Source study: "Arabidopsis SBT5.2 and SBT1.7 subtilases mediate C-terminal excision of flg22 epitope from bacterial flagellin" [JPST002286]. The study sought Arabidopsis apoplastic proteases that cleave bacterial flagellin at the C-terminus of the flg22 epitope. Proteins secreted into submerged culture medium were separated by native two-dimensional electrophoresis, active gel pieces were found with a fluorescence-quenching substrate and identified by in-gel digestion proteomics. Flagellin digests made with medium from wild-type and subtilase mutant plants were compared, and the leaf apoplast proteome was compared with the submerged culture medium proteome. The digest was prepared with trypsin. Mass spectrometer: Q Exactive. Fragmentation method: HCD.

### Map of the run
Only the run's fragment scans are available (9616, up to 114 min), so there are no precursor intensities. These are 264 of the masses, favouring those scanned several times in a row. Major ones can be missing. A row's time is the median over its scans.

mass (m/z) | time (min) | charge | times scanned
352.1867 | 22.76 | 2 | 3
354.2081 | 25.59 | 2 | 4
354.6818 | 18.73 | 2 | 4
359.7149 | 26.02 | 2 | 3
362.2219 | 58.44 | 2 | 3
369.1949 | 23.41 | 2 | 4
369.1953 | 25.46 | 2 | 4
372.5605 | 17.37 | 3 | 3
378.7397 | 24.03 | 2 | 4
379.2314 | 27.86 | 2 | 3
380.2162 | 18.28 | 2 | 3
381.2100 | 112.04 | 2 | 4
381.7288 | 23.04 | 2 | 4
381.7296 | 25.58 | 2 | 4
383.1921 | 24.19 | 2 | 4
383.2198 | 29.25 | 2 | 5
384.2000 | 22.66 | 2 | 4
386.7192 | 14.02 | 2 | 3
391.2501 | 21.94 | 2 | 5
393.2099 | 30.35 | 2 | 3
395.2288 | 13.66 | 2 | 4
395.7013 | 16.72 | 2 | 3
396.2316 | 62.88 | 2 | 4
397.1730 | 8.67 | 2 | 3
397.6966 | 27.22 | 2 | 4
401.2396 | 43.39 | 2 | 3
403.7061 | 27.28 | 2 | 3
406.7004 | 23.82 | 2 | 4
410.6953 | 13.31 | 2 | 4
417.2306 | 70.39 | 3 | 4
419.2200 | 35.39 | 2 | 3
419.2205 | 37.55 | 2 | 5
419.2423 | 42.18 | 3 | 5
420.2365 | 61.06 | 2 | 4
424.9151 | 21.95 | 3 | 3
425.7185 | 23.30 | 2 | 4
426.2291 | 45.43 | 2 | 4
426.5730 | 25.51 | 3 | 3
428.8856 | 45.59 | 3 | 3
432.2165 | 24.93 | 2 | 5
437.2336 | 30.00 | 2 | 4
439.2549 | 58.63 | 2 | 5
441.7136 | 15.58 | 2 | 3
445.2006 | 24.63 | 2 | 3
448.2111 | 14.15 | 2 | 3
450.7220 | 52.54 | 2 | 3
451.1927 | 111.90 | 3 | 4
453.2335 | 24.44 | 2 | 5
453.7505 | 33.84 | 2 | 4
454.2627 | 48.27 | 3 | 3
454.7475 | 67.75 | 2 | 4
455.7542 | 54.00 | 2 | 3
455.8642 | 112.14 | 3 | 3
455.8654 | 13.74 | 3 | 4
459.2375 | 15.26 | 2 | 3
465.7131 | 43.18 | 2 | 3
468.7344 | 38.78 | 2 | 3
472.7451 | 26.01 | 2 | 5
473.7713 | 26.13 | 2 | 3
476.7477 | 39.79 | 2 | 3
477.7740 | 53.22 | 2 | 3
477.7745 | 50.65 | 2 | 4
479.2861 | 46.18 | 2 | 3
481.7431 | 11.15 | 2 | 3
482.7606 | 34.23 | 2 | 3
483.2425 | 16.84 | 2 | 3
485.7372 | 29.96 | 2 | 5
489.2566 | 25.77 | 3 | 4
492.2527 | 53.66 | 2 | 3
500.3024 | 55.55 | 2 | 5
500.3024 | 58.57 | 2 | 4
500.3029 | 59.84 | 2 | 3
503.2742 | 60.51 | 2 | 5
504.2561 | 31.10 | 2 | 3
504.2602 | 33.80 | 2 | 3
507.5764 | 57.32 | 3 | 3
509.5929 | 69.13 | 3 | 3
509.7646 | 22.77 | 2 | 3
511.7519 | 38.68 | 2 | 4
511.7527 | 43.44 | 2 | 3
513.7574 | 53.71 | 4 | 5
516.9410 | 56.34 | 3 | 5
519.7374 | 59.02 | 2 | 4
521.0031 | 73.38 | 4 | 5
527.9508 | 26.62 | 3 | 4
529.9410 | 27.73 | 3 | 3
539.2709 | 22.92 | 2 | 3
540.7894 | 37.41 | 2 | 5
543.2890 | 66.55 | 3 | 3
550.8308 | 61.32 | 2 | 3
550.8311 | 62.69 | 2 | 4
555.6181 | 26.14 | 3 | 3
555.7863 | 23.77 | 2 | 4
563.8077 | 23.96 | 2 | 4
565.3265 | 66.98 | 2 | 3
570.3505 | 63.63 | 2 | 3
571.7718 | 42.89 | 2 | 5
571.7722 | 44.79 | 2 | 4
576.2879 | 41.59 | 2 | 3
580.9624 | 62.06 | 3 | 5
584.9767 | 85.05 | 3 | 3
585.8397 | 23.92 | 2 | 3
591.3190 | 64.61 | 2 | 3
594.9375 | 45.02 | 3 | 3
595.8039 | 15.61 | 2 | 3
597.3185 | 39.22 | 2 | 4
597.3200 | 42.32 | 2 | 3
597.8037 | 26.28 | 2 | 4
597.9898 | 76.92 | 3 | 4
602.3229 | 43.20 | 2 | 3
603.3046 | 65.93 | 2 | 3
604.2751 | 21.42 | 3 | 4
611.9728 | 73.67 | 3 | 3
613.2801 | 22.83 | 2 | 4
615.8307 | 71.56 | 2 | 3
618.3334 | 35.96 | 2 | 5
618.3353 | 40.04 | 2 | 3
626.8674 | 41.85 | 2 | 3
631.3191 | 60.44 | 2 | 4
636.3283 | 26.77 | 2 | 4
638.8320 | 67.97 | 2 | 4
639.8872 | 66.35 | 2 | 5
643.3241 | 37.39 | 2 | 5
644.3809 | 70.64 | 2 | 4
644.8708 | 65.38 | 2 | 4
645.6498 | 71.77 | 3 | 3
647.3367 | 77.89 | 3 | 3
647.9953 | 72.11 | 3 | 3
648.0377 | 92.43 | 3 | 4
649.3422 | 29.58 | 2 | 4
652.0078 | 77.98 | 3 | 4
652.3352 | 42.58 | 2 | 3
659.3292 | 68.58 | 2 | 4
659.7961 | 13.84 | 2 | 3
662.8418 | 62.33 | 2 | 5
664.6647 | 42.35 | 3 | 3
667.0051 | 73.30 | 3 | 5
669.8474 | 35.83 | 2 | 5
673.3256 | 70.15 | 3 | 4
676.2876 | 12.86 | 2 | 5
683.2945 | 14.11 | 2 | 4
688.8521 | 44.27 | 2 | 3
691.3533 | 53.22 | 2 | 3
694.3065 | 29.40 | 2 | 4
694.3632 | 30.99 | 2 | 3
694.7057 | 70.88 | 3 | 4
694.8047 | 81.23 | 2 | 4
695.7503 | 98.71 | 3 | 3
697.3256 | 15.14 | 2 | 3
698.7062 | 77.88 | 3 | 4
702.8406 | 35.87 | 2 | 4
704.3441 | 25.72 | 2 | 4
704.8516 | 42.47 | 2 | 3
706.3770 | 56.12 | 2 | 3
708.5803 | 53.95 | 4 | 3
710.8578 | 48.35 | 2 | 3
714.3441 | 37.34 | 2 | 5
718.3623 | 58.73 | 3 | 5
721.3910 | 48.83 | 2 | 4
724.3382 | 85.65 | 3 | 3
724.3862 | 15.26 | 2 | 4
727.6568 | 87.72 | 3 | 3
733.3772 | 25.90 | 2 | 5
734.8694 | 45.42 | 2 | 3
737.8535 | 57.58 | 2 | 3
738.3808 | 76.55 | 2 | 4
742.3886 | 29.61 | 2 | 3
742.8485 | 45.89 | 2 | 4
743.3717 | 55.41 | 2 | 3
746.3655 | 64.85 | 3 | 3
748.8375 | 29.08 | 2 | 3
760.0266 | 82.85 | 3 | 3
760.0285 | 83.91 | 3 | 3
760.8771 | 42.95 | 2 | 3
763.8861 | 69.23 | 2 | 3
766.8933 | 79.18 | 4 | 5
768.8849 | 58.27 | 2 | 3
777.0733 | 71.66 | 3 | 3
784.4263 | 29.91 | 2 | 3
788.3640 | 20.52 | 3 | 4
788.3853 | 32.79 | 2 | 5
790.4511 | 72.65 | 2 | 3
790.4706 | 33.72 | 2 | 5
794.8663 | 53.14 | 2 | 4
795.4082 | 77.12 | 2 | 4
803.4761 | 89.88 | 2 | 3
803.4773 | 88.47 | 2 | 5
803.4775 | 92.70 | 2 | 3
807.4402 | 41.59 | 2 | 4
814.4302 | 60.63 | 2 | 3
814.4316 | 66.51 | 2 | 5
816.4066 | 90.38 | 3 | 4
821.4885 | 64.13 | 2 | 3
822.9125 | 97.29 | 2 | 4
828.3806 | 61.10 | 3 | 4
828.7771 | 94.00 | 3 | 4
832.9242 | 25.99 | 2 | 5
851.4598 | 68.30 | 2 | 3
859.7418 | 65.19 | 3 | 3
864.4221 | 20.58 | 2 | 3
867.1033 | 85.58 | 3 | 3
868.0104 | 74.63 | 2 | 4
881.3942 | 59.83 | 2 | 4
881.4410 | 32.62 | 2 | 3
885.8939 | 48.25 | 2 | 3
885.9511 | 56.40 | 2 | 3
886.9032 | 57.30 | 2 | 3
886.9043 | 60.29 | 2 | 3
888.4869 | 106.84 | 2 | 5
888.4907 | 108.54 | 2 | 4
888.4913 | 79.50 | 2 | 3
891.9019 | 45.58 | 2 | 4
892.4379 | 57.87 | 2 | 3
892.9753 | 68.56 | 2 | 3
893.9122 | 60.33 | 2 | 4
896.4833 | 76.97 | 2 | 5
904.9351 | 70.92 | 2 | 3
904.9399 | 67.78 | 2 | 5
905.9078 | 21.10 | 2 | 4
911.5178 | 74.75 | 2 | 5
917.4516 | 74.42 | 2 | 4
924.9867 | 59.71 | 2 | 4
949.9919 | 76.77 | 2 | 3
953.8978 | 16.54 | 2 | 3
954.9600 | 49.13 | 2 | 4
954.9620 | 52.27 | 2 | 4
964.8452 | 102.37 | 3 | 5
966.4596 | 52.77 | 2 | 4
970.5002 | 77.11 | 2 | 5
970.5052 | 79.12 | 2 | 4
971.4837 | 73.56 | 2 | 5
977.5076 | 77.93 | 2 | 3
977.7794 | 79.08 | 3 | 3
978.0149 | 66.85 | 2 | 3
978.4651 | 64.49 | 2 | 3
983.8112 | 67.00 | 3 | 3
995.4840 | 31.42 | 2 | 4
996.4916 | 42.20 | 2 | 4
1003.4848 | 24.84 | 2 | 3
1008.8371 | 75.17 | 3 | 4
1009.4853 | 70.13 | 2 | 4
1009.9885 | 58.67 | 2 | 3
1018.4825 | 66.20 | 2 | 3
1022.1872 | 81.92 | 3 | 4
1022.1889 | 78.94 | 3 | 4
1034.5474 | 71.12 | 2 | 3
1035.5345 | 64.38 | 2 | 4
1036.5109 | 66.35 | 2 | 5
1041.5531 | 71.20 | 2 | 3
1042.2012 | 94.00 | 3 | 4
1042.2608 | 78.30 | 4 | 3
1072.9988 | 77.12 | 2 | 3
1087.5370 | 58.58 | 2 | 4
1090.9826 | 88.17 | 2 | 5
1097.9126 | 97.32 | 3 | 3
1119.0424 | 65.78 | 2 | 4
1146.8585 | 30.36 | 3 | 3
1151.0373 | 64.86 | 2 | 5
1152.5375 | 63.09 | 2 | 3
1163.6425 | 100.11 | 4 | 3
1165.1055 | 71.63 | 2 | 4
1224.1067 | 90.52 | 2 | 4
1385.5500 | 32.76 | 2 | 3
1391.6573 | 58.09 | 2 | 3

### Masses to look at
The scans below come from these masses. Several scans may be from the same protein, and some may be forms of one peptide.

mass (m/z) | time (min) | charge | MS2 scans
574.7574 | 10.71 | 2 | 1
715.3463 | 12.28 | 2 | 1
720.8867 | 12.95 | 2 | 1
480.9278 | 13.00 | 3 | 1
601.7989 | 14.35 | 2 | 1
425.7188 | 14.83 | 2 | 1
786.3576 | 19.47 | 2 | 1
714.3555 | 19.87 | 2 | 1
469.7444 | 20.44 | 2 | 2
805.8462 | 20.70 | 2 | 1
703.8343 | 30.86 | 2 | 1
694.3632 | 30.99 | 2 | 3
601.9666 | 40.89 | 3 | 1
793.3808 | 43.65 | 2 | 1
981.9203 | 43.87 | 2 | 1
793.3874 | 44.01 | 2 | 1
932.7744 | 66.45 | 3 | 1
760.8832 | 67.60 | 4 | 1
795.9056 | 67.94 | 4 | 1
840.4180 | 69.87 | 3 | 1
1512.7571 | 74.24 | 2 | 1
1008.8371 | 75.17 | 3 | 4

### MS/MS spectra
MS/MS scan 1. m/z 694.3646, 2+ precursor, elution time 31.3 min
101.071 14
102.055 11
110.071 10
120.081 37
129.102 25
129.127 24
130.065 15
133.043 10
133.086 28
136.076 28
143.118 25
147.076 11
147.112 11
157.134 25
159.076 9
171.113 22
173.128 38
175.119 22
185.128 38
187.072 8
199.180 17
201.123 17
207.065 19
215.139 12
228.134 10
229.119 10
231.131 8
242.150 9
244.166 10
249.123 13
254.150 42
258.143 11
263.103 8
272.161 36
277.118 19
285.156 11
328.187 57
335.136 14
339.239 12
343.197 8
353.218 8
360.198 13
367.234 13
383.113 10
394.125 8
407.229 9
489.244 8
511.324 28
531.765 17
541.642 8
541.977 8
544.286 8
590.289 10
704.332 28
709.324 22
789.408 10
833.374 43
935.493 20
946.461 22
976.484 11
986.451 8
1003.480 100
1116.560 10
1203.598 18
Fragment assignments: 175.119 is y1 | 360.198 is y3 | 489.244 is y4 | 590.289 is y5 | 704.332 is y6 | 833.374 is y7 | 946.461 is y8 | 1003.480 is y9 | 1116.560 is y10 | 1203.598 is y11 | 185.128 is b2 | 272.161 is b3 | 986.451 is y9-NH3 | 254.150 is b3-H2O | 367.234 is b4-H2O | 157.134 is a2 | 244.166 is a3 | 258.143 is SIG internal | 102.055 is E immonium
Likeliest peptide: LASIGLENTEANR
Posterior probability: 0.99
Also possible: none found

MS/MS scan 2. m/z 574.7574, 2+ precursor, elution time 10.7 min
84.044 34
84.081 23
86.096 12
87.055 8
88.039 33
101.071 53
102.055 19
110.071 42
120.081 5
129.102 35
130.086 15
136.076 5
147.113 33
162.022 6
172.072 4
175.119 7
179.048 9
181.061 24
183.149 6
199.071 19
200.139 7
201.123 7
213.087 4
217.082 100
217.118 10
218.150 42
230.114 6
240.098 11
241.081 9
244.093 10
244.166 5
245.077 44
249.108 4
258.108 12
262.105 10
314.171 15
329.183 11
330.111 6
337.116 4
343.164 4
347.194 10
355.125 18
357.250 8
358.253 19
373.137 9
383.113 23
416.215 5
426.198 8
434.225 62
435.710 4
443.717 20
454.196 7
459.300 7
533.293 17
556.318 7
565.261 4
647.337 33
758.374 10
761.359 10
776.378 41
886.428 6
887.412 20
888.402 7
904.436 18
Fragment assignments: 147.113 is y1 | 218.150 is y2 | 347.194 is y3 | 434.225 is y4 | 533.293 is y5 | 647.337 is y6 | 776.378 is y7 | 904.436 is y8 | 245.077 is b2 | 373.137 is b3 | 129.102 is y1-H2O | 130.086 is y1-NH3 | 200.139 is y2-H2O | 201.123 is y2-NH3 | 329.183 is y3-H2O | 416.215 is y4-H2O | 758.374 is y7-H2O | 886.428 is y8-H2O | 887.412 is y8-NH3 | 443.717 is y8-H2O^2 | 355.125 is b3-H2O | 88.039 is a1 | 217.082 is a2 | 230.114 is EQ-CO internal | 240.098 is EQ-H2O internal | 244.093 is EN internal | 258.108 is EQ internal | 343.164 is ENV internal | 84.044 is E-H2O immonium | 84.081 is K-NH3 immonium | 87.055 is N immonium | 101.071 is Q immonium | 102.055 is E immonium
Likeliest peptide: DEQENVSEAK
Posterior probability: 0.99
Also possible: none found

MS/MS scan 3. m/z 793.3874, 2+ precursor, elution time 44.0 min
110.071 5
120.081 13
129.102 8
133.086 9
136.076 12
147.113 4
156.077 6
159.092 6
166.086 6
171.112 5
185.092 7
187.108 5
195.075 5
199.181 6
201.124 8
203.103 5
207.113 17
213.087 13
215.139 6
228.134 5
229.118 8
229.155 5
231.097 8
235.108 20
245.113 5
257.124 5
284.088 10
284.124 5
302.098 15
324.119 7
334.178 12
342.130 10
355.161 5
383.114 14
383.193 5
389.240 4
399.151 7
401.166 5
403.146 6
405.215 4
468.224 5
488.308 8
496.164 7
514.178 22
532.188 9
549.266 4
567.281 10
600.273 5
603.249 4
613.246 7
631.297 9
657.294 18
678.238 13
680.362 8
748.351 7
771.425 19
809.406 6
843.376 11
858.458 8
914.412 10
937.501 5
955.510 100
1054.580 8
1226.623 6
Fragment assignments: 147.113 is y1 | 389.240 is y3 | 488.308 is y4 | 771.425 is y7 | 858.458 is y8 | 955.510 is y9 | 1054.580 is y10 | 1226.623 is y12 | 231.097 is b2 | 532.188 is b5 | 129.102 is y1-H2O | 937.501 is y9-H2O | 213.087 is b2-H2O | 342.130 is b3-H2O | 399.151 is b4-H2O | 514.178 is b5-H2O | 613.246 is b6-H2O | 203.103 is a2 | 284.088 is EGD-H2O internal | 284.124 is PAD internal | 302.098 is EGD internal | 383.193 is PADV internal | 401.166 is EGDV internal | 403.146 is TEGD internal | 567.281 is PSPADV internal
Likeliest peptide: ETEGDVPSPADVIEK
Posterior probability: 0.99
Also possible: none found

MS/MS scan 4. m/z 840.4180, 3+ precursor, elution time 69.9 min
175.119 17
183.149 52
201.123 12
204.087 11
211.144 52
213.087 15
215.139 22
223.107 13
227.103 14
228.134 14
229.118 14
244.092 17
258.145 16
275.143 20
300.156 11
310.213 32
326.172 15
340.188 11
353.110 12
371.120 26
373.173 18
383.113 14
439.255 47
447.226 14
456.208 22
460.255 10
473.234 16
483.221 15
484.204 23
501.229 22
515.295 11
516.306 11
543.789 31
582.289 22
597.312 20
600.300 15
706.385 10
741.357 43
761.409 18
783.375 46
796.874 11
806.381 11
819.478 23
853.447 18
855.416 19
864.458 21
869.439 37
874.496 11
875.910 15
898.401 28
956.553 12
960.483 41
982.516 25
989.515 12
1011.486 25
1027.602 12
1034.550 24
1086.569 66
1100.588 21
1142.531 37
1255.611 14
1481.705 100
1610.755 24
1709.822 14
Fragment assignments: 175.119 is y1 | 460.255 is y4 | 597.312 is y5 | 783.375 is y7 | 898.401 is y8 | 1011.486 is y9 | 1142.531 is y10 | 1255.611 is y11 | 1481.705 is y13 | 741.357 is y13^2 | 1610.755 is y14 | 1709.822 is y15 | 855.416 is y15^2 | 960.483 is y17^2 | 244.092 is b2 | 501.229 is b5 | 600.300 is b6 | 796.874 is y14-H2O^2 | 371.120 is b4-NH3 | 483.221 is b5-H2O | 484.204 is b5-NH3 | 582.289 is b6-H2O | 473.234 is a5 | 183.149 is PI-CO internal | 201.123 is VE-CO internal | 211.144 is PI internal | 227.103 is EP internal | 229.118 is VE internal | 258.145 is SGL internal | 310.213 is LVP internal | 326.172 is VEP internal | 340.188 is PEI internal | 373.173 is DSGL internal | 439.255 is PIVE internal
Likeliest peptide: QDSGLVPIVEPEIMLDGEHGIDR
Posterior probability: 0.99
Also possible: none found

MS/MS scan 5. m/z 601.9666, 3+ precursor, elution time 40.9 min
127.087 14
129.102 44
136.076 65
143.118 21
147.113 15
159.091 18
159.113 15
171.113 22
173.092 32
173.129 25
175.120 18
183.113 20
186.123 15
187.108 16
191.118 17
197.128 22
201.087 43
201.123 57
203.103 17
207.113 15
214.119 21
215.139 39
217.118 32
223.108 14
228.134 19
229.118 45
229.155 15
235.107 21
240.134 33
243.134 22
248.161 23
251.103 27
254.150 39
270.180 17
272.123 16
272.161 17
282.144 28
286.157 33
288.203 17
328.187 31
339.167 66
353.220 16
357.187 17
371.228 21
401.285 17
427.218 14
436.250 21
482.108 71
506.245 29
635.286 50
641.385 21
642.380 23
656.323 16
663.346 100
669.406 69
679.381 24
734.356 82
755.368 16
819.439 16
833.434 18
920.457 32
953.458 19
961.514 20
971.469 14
Fragment assignments: 147.113 is y1 | 248.161 is y2 | 506.245 is y4 | 635.286 is y5 | 734.356 is y6 | 833.434 is y7 | 920.457 is y8 | 201.087 is b2 | 656.323 is b6 | 971.469 is b9 | 129.102 is y1-H2O | 953.458 is b9-H2O | 173.092 is a2 | 328.187 is VVE internal | 427.218 is PTVE internal
Likeliest peptide: AEEKPTVESVVEEETK
Posterior probability: 0.99
Also possible: none found

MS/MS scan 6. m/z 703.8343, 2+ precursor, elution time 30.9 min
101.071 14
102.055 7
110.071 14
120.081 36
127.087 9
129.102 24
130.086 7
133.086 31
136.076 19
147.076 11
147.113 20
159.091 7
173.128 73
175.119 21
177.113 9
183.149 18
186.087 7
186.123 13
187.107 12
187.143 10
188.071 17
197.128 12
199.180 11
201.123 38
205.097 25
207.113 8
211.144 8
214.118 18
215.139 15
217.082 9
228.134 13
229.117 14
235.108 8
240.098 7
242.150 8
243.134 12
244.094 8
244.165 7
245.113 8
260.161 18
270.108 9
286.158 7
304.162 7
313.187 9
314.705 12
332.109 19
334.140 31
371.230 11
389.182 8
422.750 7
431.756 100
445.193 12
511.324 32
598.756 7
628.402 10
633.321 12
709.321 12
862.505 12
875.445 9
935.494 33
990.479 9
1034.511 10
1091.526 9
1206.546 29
Fragment assignments: 175.119 is y1 | 304.162 is y2 | 633.321 is y5 | 875.445 is y7 | 990.479 is y8 | 1091.526 is y9 | 1206.546 is y10 | 201.123 is b2 | 173.128 is a2 | 102.055 is E immonium
Likeliest peptide: TVDTDELTVEER
Posterior probability: 0.99
Also possible: none found

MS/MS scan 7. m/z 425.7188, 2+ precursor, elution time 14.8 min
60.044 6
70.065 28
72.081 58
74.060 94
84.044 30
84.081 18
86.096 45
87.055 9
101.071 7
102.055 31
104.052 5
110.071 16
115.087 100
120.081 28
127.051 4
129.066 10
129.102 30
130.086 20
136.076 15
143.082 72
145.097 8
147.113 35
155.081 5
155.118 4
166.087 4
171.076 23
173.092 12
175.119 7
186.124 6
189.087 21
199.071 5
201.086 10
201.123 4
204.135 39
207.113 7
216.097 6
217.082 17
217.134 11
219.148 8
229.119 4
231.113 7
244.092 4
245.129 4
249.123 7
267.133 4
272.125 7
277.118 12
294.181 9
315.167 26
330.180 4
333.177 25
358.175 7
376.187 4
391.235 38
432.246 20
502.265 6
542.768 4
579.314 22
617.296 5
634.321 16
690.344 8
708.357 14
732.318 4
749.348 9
Fragment assignments: 147.113 is y1 | 204.135 is y2 | 333.177 is y3 | 432.246 is y4 | 579.314 is y5 | 708.357 is y6 | 143.082 is b2 | 272.125 is b3 | 129.102 is y1-H2O | 130.086 is y1-NH3 | 186.124 is y2-H2O | 315.167 is y3-H2O | 690.344 is y6-H2O | 115.087 is a2 | 173.092 is AE-CO internal | 201.086 is AE internal | 201.123 is VE-CO internal | 229.119 is VE internal | 249.123 is EF-CO internal | 277.118 is EF internal | 358.175 is EFV-H2O internal | 376.187 is EFV internal | 72.081 is V immonium | 84.044 is E-H2O immonium | 84.081 is K-NH3 immonium | 102.055 is E immonium | 120.081 is F immonium
Likeliest peptide: AAEFVEGK
Posterior probability: 0.99
Also possible: none found

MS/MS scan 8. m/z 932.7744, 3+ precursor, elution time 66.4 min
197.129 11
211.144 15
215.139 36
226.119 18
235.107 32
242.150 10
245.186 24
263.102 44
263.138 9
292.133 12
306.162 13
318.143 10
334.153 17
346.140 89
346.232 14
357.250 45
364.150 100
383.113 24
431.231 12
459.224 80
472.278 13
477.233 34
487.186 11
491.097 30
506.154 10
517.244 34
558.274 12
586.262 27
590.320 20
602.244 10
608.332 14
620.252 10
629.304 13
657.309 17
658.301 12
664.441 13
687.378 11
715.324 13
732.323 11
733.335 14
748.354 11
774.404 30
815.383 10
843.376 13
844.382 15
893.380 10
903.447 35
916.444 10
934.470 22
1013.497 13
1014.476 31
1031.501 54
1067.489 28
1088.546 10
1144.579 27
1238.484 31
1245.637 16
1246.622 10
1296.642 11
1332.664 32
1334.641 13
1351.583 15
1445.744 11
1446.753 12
Fragment assignments: 357.250 is y3 | 472.278 is y4 | 687.378 is y6 | 774.404 is y7 | 903.447 is y8 | 1031.501 is y9 | 1144.579 is y10 | 1245.637 is y11 | 1332.664 is y12 | 1445.744 is y13 | 620.252 is b7 | 733.335 is b8 | 893.380 is b9 | 1238.484 is b12 | 1351.583 is b13 | 1013.497 is y9-H2O | 1014.476 is y9-NH3 | 602.244 is b7-H2O | 715.324 is b8-H2O | 506.154 is C(cam)SEE internal | 1446.753 is y13 isotope
Likeliest peptide: TSESGSALC(cam)SEEILSTIQESNTDPIK
Posterior probability: 0.99
Also possible: none found

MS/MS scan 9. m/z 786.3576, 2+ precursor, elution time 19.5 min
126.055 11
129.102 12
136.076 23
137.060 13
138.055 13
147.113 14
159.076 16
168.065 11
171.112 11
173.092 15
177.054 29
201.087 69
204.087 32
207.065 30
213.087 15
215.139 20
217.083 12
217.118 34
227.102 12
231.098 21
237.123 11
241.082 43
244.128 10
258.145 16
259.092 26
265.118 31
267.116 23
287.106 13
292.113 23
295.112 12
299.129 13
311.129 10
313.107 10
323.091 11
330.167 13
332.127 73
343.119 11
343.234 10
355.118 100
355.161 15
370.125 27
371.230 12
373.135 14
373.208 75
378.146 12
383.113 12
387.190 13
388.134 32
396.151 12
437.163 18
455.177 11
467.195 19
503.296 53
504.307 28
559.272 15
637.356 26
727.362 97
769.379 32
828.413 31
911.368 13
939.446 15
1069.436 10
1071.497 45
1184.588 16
Fragment assignments: 147.113 is y1 | 373.208 is y3 | 559.272 is y5 | 727.362 is y7 | 828.413 is y8 | 1071.497 is y10 | 1184.588 is y11 | 259.092 is b2 | 388.134 is b3 | 129.102 is y1-H2O | 258.145 is y2-H2O | 939.446 is y9-NH3 | 241.082 is b2-H2O | 370.125 is b3-H2O | 231.098 is a2 | 355.161 is PAGE internal
Likeliest peptide: EEEIDQTPAGEPEK
Posterior probability: 0.99
Also possible: none found

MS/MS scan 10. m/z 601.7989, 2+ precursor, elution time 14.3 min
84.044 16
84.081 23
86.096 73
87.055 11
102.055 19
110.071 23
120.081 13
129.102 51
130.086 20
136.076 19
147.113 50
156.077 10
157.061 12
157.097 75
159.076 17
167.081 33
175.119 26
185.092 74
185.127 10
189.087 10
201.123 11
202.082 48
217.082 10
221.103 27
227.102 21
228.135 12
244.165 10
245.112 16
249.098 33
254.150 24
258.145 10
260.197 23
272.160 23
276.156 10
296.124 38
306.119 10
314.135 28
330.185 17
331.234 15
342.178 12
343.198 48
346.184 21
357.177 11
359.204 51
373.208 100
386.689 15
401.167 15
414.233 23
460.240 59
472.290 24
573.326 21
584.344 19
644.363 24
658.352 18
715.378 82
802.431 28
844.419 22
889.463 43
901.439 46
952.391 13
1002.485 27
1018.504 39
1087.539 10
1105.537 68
Fragment assignments: 147.113 is y1 | 276.156 is y2 | 373.208 is y3 | 460.240 is y4 | 573.326 is y5 | 644.363 is y6 | 802.431 is y8 | 889.463 is y9 | 1018.504 is y10 | 1105.537 is y11 | 185.092 is b2 | 314.135 is b3 | 401.167 is b4 | 129.102 is y1-H2O | 130.086 is y1-NH3 | 258.145 is y2-H2O | 167.081 is b2-H2O | 296.124 is b3-H2O | 157.097 is a2 | 159.076 is SA internal | 185.127 is AL internal | 189.087 is SE-CO internal | 201.123 is LS internal | 217.082 is SE internal | 227.102 is PE internal | 254.150 is ALS-H2O internal | 272.160 is ALS internal | 343.198 is SAAL internal | 84.044 is E-H2O immonium | 84.081 is K-NH3 immonium | 86.096 is L/I immonium | 102.055 is E immonium
Likeliest peptide: PSESSAALSPEK
Posterior probability: 0.99
Also possible: none found

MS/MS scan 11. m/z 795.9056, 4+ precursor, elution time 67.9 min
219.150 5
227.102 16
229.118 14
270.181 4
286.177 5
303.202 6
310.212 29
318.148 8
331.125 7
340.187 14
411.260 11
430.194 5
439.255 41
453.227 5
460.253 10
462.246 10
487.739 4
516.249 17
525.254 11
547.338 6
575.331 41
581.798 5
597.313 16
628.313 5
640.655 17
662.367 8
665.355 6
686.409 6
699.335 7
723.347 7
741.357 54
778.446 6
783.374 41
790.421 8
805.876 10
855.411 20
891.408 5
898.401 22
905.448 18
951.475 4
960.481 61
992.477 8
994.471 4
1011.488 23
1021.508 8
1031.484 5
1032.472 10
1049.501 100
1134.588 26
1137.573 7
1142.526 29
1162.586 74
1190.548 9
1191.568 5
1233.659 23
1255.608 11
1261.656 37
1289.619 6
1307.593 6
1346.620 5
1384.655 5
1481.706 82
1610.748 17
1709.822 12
Compared with scan 4, the neutral mass is about 661.36 Da heavier. Recurring here: that scan's y10, y11, y13, y13^2, y14, y15, y15^2 and y17^2. Moved by the same mass: that scan's b2 to 905.448 (b8 here), b5 to 1162.586 (b11 here), b6 to 1261.656 (b12 here).
Fragment assignments: 460.253 is y4 | 597.313 is y5 | 783.374 is y7 | 898.401 is y8 | 1011.488 is y9 | 1142.526 is y10 | 1255.608 is y11 | 628.313 is y11^2 | 1384.655 is y12 | 1481.706 is y13 | 741.357 is y13^2 | 1610.748 is y14 | 805.876 is y14^2 | 1709.822 is y15 | 855.411 is y15^2 | 960.481 is y17^2 | 640.655 is y17^3 | 462.246 is b4 | 575.331 is b5 | 662.367 is b6 | 790.421 is b7 | 905.448 is b8 | 453.227 is b8^2 | 992.477 is b9 | 1049.501 is b10 | 525.254 is b10^2 | 1162.586 is b11 | 581.798 is b11^2 | 1261.656 is b12 | 951.475 is y17-H2O^2 | 487.739 is b9-H2O^2 | 1031.484 is b10-H2O | 1032.472 is b10-NH3 | 516.249 is b10-H2O^2 | 547.338 is a5 | 1021.508 is a10 | 1134.588 is a11 | 1233.659 is a12 | 227.102 is EP internal | 229.118 is VE internal | 270.181 is GLV internal | 310.212 is LVP internal | 331.125 is SQD internal | 340.187 is PEI internal | 439.255 is PIVE internal | 665.355 is PIVEPE internal | 699.335 is PEIMLD internal
Likeliest peptide: RYAAISQDSGLVPIVEPEIMLDGEHGIDR
Posterior probability: 0.99
Also possible: none found

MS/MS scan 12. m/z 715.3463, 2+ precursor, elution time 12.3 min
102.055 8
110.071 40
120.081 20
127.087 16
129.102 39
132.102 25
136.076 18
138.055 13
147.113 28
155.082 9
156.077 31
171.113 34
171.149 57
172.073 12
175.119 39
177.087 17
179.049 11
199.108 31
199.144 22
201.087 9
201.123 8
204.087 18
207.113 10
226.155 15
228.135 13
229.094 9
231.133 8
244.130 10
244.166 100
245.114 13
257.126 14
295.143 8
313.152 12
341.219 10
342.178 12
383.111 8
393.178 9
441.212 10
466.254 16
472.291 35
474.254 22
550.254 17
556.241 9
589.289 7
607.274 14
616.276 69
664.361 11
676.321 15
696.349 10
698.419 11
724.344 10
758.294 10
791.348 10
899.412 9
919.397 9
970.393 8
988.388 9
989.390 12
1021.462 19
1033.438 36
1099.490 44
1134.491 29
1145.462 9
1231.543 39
Fragment assignments: 147.113 is y1 | 244.166 is y2 | 474.254 is y4 | 589.289 is y5 | 676.321 is y6 | 791.348 is y7 | 919.397 is y8 | 1033.438 is y9 | 1134.491 is y10 | 1231.543 is y11 | 616.276 is y11^2 | 199.144 is b2 | 129.102 is y1-H2O | 226.155 is y2-H2O | 607.274 is y11-H2O^2 | 171.149 is a2 | 313.152 is PTN internal | 441.212 is PTNQ internal | 102.055 is E immonium
Likeliest peptide: VVPTNQDSDTEPK
Posterior probability: 0.99
Also possible: none found

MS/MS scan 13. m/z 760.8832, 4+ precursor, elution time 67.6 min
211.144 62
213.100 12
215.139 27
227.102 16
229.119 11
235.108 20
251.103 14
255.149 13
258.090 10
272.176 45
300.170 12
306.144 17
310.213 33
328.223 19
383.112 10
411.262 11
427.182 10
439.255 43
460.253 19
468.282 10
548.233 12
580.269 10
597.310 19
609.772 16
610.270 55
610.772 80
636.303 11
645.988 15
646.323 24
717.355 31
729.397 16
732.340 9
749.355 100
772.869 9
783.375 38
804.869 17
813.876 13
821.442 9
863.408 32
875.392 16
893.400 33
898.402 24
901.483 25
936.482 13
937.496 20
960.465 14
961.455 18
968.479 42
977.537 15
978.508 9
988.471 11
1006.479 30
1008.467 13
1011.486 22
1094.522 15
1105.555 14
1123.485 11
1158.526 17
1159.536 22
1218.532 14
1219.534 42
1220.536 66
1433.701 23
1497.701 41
Against scan 11, this peptide measures about 140.09 Da lighter. Shared peaks include scan 11's y4, y5, y7, y8 and y9.
Fragment assignments: 460.253 is y4 | 597.310 is y5 | 783.375 is y7 | 898.402 is y8 | 1011.486 is y9 | 1158.526 is y10 | 636.303 is y11^2 | 1497.701 is y13 | 813.876 is y14^2 | 863.408 is y15^2 | 968.479 is y17^2 | 645.988 is y17^3 | 235.108 is b2 | 306.144 is b3 | 893.400 is b9 | 1006.479 is b10 | 1105.555 is b11 | 1433.701 is b27^2 | 1094.522 is y10-CH4SO | 804.869 is y14-H2O^2 | 936.482 is y17-CH4SO^2 | 875.392 is b9-H2O | 988.471 is b10-H2O | 310.213 is LVP internal | 439.255 is PIVE internal | 646.323 is y17^3 isotope | 1159.536 is y10 isotope
Likeliest peptide: YAAISQDSGLVPIVEPEIM(ox)LDGEHGIDR
Posterior probability: 0.90
Also possible: none found

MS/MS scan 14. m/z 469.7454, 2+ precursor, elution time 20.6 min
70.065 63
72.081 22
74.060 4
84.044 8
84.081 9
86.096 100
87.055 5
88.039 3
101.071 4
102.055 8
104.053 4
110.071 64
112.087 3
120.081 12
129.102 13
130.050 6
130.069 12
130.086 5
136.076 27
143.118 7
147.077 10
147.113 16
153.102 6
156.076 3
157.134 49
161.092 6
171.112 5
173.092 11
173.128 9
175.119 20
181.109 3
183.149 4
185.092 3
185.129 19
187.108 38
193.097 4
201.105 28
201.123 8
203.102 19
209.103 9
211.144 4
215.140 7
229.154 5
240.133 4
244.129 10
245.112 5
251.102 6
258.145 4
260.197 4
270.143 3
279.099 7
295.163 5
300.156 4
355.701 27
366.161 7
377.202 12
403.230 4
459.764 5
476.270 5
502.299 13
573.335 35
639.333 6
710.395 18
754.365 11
Fragment assignments: 147.113 is y1 | 377.202 is y3 | 476.270 is y4 | 639.333 is y5 | 754.365 is y6 | 185.129 is b2 | 300.156 is b3 | 129.102 is y1-H2O | 130.086 is y1-NH3 | 258.145 is y2-H2O | 157.134 is a2 | 72.081 is V immonium | 74.060 is T immonium | 84.044 is E-H2O immonium | 84.081 is K-NH3 immonium | 86.096 is L/I immonium | 88.039 is D immonium | 102.055 is E immonium | 136.076 is Y immonium
Likeliest peptide: ALDYVTEK
Posterior probability: 0.99
Also possible: none found

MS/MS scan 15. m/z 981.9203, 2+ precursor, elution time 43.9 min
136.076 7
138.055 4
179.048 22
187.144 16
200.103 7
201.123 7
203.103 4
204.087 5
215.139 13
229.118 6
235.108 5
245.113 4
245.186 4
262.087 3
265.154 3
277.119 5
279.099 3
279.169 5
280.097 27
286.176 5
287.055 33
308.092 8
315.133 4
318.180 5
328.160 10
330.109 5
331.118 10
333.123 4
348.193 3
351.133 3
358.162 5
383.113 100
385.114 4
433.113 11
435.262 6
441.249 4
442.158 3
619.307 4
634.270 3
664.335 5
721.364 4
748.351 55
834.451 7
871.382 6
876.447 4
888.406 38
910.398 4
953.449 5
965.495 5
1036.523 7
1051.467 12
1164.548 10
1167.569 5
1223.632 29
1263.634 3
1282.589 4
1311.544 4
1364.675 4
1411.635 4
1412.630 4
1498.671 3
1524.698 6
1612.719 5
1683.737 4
Fragment assignments: 179.048 is y1 | 280.097 is y2 | 351.133 is y3 | 215.139 is b2 | 286.176 is b3 | 664.335 is b7 | 721.364 is b8 | 834.451 is b9 | 965.495 is b10 | 1036.523 is b11 | 1167.569 is b12 | 1282.589 is b13 | 1411.635 is b14 | 1498.671 is b15 | 1612.719 is b16 | 1683.737 is b17 | 262.087 is y2-H2O | 333.123 is y3-H2O | 187.144 is a2 | 1412.630 is b14 isotope
Likeliest peptide: TIASPGHGIMAMDESNATC(cam)
Posterior probability: 0.99
Also possible: none found

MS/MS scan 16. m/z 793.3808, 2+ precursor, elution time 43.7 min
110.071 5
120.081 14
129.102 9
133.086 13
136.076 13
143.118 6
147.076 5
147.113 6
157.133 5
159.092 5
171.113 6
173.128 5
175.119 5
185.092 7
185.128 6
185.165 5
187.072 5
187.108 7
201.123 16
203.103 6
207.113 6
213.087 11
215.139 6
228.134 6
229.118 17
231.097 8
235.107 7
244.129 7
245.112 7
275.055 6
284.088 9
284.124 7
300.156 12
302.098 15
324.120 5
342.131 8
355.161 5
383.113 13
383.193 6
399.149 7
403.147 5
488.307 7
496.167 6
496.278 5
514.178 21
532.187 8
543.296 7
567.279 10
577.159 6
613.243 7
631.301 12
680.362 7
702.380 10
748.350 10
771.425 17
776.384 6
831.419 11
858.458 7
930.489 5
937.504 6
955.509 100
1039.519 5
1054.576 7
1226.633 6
The same precursor as scan 3 and at about the same time. Recurring here: that scan's b5, y1, y4, y7, y8, y9, y10 and y12.
Fragment assignments: 147.113 is y1 | 488.307 is y4 | 771.425 is y7 | 858.458 is y8 | 955.509 is y9 | 1054.576 is y10 | 1226.633 is y12 | 231.097 is b2 | 532.187 is b5 | 129.102 is y1-H2O | 937.504 is y9-H2O | 213.087 is b2-H2O | 342.131 is b3-H2O | 399.149 is b4-H2O | 514.178 is b5-H2O | 613.243 is b6-H2O | 203.103 is a2 | 284.088 is EGD-H2O internal | 284.124 is PAD internal | 302.098 is EGD internal | 383.193 is PADV internal | 403.147 is TEGD internal | 496.278 is PADVI internal | 567.279 is PSPADV internal
Likeliest peptide: ETEGDVPSPADVIEK
Posterior probability: 0.99
Also possible: none found

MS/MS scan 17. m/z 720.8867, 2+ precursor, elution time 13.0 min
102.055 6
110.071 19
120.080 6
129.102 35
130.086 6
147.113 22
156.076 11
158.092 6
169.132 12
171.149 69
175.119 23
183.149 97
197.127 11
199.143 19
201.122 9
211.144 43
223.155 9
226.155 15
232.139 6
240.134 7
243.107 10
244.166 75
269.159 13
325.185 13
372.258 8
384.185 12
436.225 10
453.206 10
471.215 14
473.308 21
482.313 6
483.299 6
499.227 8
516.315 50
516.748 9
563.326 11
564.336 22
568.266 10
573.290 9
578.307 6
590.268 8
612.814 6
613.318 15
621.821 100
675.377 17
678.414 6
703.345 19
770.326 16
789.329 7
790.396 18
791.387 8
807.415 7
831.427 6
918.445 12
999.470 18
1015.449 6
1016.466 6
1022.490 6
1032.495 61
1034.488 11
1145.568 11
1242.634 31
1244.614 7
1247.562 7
Fragment assignments: 147.113 is y1 | 244.166 is y2 | 372.258 is y3 | 473.308 is y4 | 675.377 is y6 | 790.396 is y7 | 918.445 is y8 | 1032.495 is y9 | 516.748 is y9^2 | 1145.568 is y10 | 573.290 is y10^2 | 1242.634 is y11 | 621.821 is y11^2 | 199.143 is b2 | 129.102 is y1-H2O | 130.086 is y1-NH3 | 226.155 is y2-H2O | 1015.449 is y9-NH3 | 612.814 is y11-H2O^2 | 613.318 is y11-NH3^2 | 171.149 is a2 | 169.132 is VP-CO internal | 183.149 is PI-CO internal | 197.127 is VP internal | 211.144 is PI internal | 243.107 is NQ internal | 325.185 is PIN internal
Likeliest peptide: VVPINQDSDTKPK
Posterior probability: 0.99
Also possible: none found

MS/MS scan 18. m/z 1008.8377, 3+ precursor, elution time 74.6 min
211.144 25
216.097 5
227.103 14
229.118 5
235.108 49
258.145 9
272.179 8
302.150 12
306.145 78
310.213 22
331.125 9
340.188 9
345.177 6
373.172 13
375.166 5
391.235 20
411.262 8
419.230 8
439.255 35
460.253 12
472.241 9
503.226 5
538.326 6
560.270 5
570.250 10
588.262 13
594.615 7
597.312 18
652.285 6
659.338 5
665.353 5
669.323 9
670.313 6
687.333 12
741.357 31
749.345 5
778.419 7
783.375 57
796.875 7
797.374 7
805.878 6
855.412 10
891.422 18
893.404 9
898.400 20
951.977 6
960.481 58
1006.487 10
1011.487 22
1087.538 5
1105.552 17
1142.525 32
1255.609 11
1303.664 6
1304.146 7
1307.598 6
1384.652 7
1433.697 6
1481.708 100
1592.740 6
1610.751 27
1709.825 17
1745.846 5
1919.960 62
Against scan 13, this peptide measures about 16.01 Da lighter. The peaks in common include that scan's b9, b10, b11, y4, y5, y7, y8 and y9. Shifted by that mass, divided by the ion's charge: scan 13's y10 to 1142.525, y13 to 1481.708, y14^2 to 805.878, y15^2 to 855.412, y17^2 to 960.481.
Fragment assignments: 460.253 is y4 | 597.312 is y5 | 783.375 is y7 | 898.400 is y8 | 1011.487 is y9 | 1142.525 is y10 | 1255.609 is y11 | 1384.652 is y12 | 1481.708 is y13 | 741.357 is y13^2 | 1610.751 is y14 | 805.878 is y14^2 | 1709.825 is y15 | 855.412 is y15^2 | 1919.960 is y17 | 960.481 is y17^2 | 235.108 is b2 | 306.145 is b3 | 419.230 is b4 | 749.345 is b7 | 893.404 is b9 | 1006.487 is b10 | 1105.552 is b11 | 1592.740 is y14-H2O | 796.875 is y14-H2O^2 | 797.374 is y14-NH3^2 | 951.977 is y17-NH3^2 | 1087.538 is b11-H2O | 391.235 is a4 | 211.144 is PI internal | 216.097 is SQ internal | 227.103 is EP internal | 229.118 is VE internal | 258.145 is SGL internal | 310.213 is LVP internal | 331.125 is SQD internal | 340.188 is PEI internal | 373.172 is DSGL internal | 439.255 is PIVE internal | 665.353 is PIVEPE internal
Likeliest peptide: YAAISQDSGLVPIVEPEIMLDGEHGIDR
Posterior probability: 0.99
Also possible: none found

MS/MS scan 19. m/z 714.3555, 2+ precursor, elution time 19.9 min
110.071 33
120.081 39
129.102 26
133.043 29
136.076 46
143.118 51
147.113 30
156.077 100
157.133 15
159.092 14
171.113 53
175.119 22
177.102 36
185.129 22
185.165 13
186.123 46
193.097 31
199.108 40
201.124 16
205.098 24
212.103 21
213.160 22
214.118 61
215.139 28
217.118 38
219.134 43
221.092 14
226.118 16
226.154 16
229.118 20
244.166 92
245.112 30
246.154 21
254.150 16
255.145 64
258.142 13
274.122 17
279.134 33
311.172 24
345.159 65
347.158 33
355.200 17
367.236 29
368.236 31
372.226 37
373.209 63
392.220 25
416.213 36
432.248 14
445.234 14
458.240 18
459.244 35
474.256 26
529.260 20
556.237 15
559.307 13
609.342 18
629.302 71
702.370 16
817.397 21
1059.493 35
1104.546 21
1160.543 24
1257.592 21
Fragment assignments: 147.113 is y1 | 244.166 is y2 | 373.209 is y3 | 474.256 is y4 | 702.370 is y6 | 817.397 is y7 | 1059.493 is y9 | 1160.543 is y10 | 1257.592 is y11 | 629.302 is y11^2 | 171.113 is b2 | 129.102 is y1-H2O | 226.154 is y2-H2O | 355.200 is y3-H2O | 143.118 is a2 | 556.237 is PTNQD internal
Likeliest peptide: AVPTNQDLDTEPK
Posterior probability: 0.99
Also possible: none found

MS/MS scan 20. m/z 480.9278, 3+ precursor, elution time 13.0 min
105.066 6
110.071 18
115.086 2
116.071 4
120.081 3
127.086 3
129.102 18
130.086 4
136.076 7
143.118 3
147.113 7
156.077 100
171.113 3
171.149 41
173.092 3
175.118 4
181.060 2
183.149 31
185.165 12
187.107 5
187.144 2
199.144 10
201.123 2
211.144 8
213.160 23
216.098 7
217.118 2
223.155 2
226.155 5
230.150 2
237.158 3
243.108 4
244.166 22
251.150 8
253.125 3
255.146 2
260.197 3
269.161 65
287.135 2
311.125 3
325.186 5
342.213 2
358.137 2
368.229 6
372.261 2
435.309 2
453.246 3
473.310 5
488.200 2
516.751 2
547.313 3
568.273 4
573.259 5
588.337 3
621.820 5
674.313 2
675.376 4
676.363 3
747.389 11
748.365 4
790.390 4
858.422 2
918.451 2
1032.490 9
The same neutral mass as scan 17, in a different charge state and at about the same time. Shared peaks include scan 17's y2, y3, y4, y7, y8, y9, y9^2 and y11^2.
Fragment assignments: 147.113 is y1 | 244.166 is y2 | 372.261 is y3 | 473.310 is y4 | 237.158 is y4^2 | 588.337 is y5 | 790.390 is y7 | 918.451 is y8 | 1032.490 is y9 | 516.751 is y9^2 | 621.820 is y11^2 | 199.144 is b2 | 129.102 is y1-H2O | 130.086 is y1-NH3 | 226.155 is y2-H2O | 171.149 is a2 | 325.186 is PIN internal | 358.137 is NQD internal | 453.246 is PINQ internal | 568.273 is PINQD internal
Likeliest peptide: VVPINQDSDTKPK
Posterior probability: 0.99
Also possible: none found

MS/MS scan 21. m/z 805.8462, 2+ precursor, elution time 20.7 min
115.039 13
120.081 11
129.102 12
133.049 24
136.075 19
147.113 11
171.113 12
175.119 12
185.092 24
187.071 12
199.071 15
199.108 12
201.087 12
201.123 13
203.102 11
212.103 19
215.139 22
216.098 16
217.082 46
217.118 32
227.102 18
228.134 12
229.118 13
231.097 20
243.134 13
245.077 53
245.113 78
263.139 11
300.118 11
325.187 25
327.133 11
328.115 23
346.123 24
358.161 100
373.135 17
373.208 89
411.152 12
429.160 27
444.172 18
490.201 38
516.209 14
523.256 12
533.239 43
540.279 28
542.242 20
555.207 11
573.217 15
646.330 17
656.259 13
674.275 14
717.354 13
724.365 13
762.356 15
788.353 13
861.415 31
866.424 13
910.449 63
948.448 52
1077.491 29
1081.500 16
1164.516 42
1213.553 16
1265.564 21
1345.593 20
Fragment assignments: 147.113 is y1 | 373.208 is y3 | 533.239 is y4 | 646.330 is y5 | 717.354 is y6 | 861.415 is y8 | 948.448 is y9 | 1077.491 is y10 | 1164.516 is y11 | 1265.564 is y12 | 245.077 is b2 | 346.123 is b3 | 129.102 is y1-H2O | 516.209 is y4-NH3 | 328.115 is b3-H2O | 429.160 is b4-H2O | 217.082 is a2 | 216.098 is GSA internal
Likeliest peptide: DETTSESGSALC(cam)PEK
Posterior probability: 0.99
Also possible: none found

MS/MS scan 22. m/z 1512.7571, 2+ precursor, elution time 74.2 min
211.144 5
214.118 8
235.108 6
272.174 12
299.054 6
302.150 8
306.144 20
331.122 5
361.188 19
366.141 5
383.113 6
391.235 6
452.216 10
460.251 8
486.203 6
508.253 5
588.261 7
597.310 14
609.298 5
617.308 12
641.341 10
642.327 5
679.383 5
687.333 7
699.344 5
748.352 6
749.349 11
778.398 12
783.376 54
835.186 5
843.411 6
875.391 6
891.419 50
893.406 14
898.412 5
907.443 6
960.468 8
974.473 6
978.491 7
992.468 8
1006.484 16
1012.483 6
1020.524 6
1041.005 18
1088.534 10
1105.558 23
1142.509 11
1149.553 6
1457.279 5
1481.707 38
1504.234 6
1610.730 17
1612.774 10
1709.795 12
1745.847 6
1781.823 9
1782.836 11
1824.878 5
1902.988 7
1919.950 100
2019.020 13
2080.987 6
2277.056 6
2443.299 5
The same neutral mass as scan 18, in a different charge state and at about the same time. The peaks in common include that scan's y7, y8, y10, y13, y14, y15, y17 and y17^2.
Fragment assignments: 460.251 is y4 | 597.310 is y5 | 783.376 is y7 | 898.412 is y8 | 1142.509 is y10 | 1481.707 is y13 | 1610.730 is y14 | 1709.795 is y15 | 1919.950 is y17 | 960.468 is y17^2 | 2019.020 is y18 | 235.108 is b2 | 306.144 is b3 | 749.349 is b7 | 893.406 is b9 | 1006.484 is b10 | 1105.558 is b11 | 875.391 is b9-H2O | 1088.534 is b11-NH3 | 978.491 is a10 | 1504.234 is prec-NH3^2 | 211.144 is PI internal | 331.122 is SQD internal
Likeliest peptide: YAAISQDSGLVPIVEPEIMLDGEHGIDR
Posterior probability: 0.99
Also possible: none found

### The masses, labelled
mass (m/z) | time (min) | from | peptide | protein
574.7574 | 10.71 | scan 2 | DEQENVSEAK | Neurofilament protein-like protein (F4J9K9)
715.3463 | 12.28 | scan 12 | VVPTNQDSDTEPK | Neurofilament protein-like protein (F4J9K9)
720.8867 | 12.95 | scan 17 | VVPINQDSDTKPK | Neurofilament protein-like protein (F4J9K9)
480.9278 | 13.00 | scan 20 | VVPINQDSDTKPK | Neurofilament protein-like protein (F4J9K9)
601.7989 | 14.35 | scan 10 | PSESSAALSPEK | Neurofilament protein-like protein (F4J9K9)
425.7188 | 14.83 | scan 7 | AAEFVEGK | COR15B
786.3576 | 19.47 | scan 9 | EEEIDQTPAGEPEK | Neurofilament protein-like protein (F4J9K9)
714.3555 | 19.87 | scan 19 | AVPTNQDLDTEPK | Neurofilament protein-like protein (F4J9K9)
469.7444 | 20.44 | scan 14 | ALDYVTEK | COR15B
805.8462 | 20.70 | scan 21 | DETTSESGSALC(cam)PEK | Neurofilament protein-like protein (F4J9K9)
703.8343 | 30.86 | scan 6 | TVDTDELTVEER | GRF7
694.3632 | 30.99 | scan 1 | LASIGLENTEANR | FBA1
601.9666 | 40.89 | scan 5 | AEEKPTVESVVEEETK | Neurofilament protein-like protein (F4J9K9)
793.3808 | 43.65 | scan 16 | ETEGDVPSPADVIEK | Neurofilament protein-like protein (F4J9K9)
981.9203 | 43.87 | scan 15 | TIASPGHGIMAMDESNATC(cam) | FBA1
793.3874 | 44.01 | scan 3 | ETEGDVPSPADVIEK | Neurofilament protein-like protein (F4J9K9)
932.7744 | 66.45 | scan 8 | TSESGSALC(cam)SEEILSTIQESNTDPIK | Neurofilament protein-like protein (F4J9K9)
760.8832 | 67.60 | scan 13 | YAAISQDSGLVPIVEPEIM(ox)LDGEHGIDR | FBA1
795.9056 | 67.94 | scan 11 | RYAAISQDSGLVPIVEPEIMLDGEHGIDR | FBA1
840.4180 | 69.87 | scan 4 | QDSGLVPIVEPEIMLDGEHGIDR | FBA1
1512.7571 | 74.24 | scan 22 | YAAISQDSGLVPIVEPEIMLDGEHGIDR | FBA1
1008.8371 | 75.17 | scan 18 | YAAISQDSGLVPIVEPEIMLDGEHGIDR | FBA1

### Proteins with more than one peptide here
- Scans 1, 4, 11, 13, 15, 18 and 22: 5 peptides of Fructose-bisphosphate aldolase 1, chloroplastic (FBA1, Q9SJU4, Arabidopsis thaliana). These scans cover residues 62-80, 84-96 and 211-239 of its 399 residues.
- Scans 2, 3, 5, 8, 9, 10, 12, 16, 17, 19, 20 and 21: 10 peptides of Neurofilament protein-like protein (At3g05900, F4J9K9, Arabidopsis thaliana). These scans cover residues 56-69, 179-194, 307-332, 365-389, 420-447, 493-505, 507-521 and 536-545 of its 673 residues.
- Scans 7 and 14: 2 peptides of Protein COLD-REGULATED 15B, chloroplastic (COR15B, Q9SIN5, Arabidopsis thaliana). These scans cover residues 109-116 and 124-131 of its 141 residues.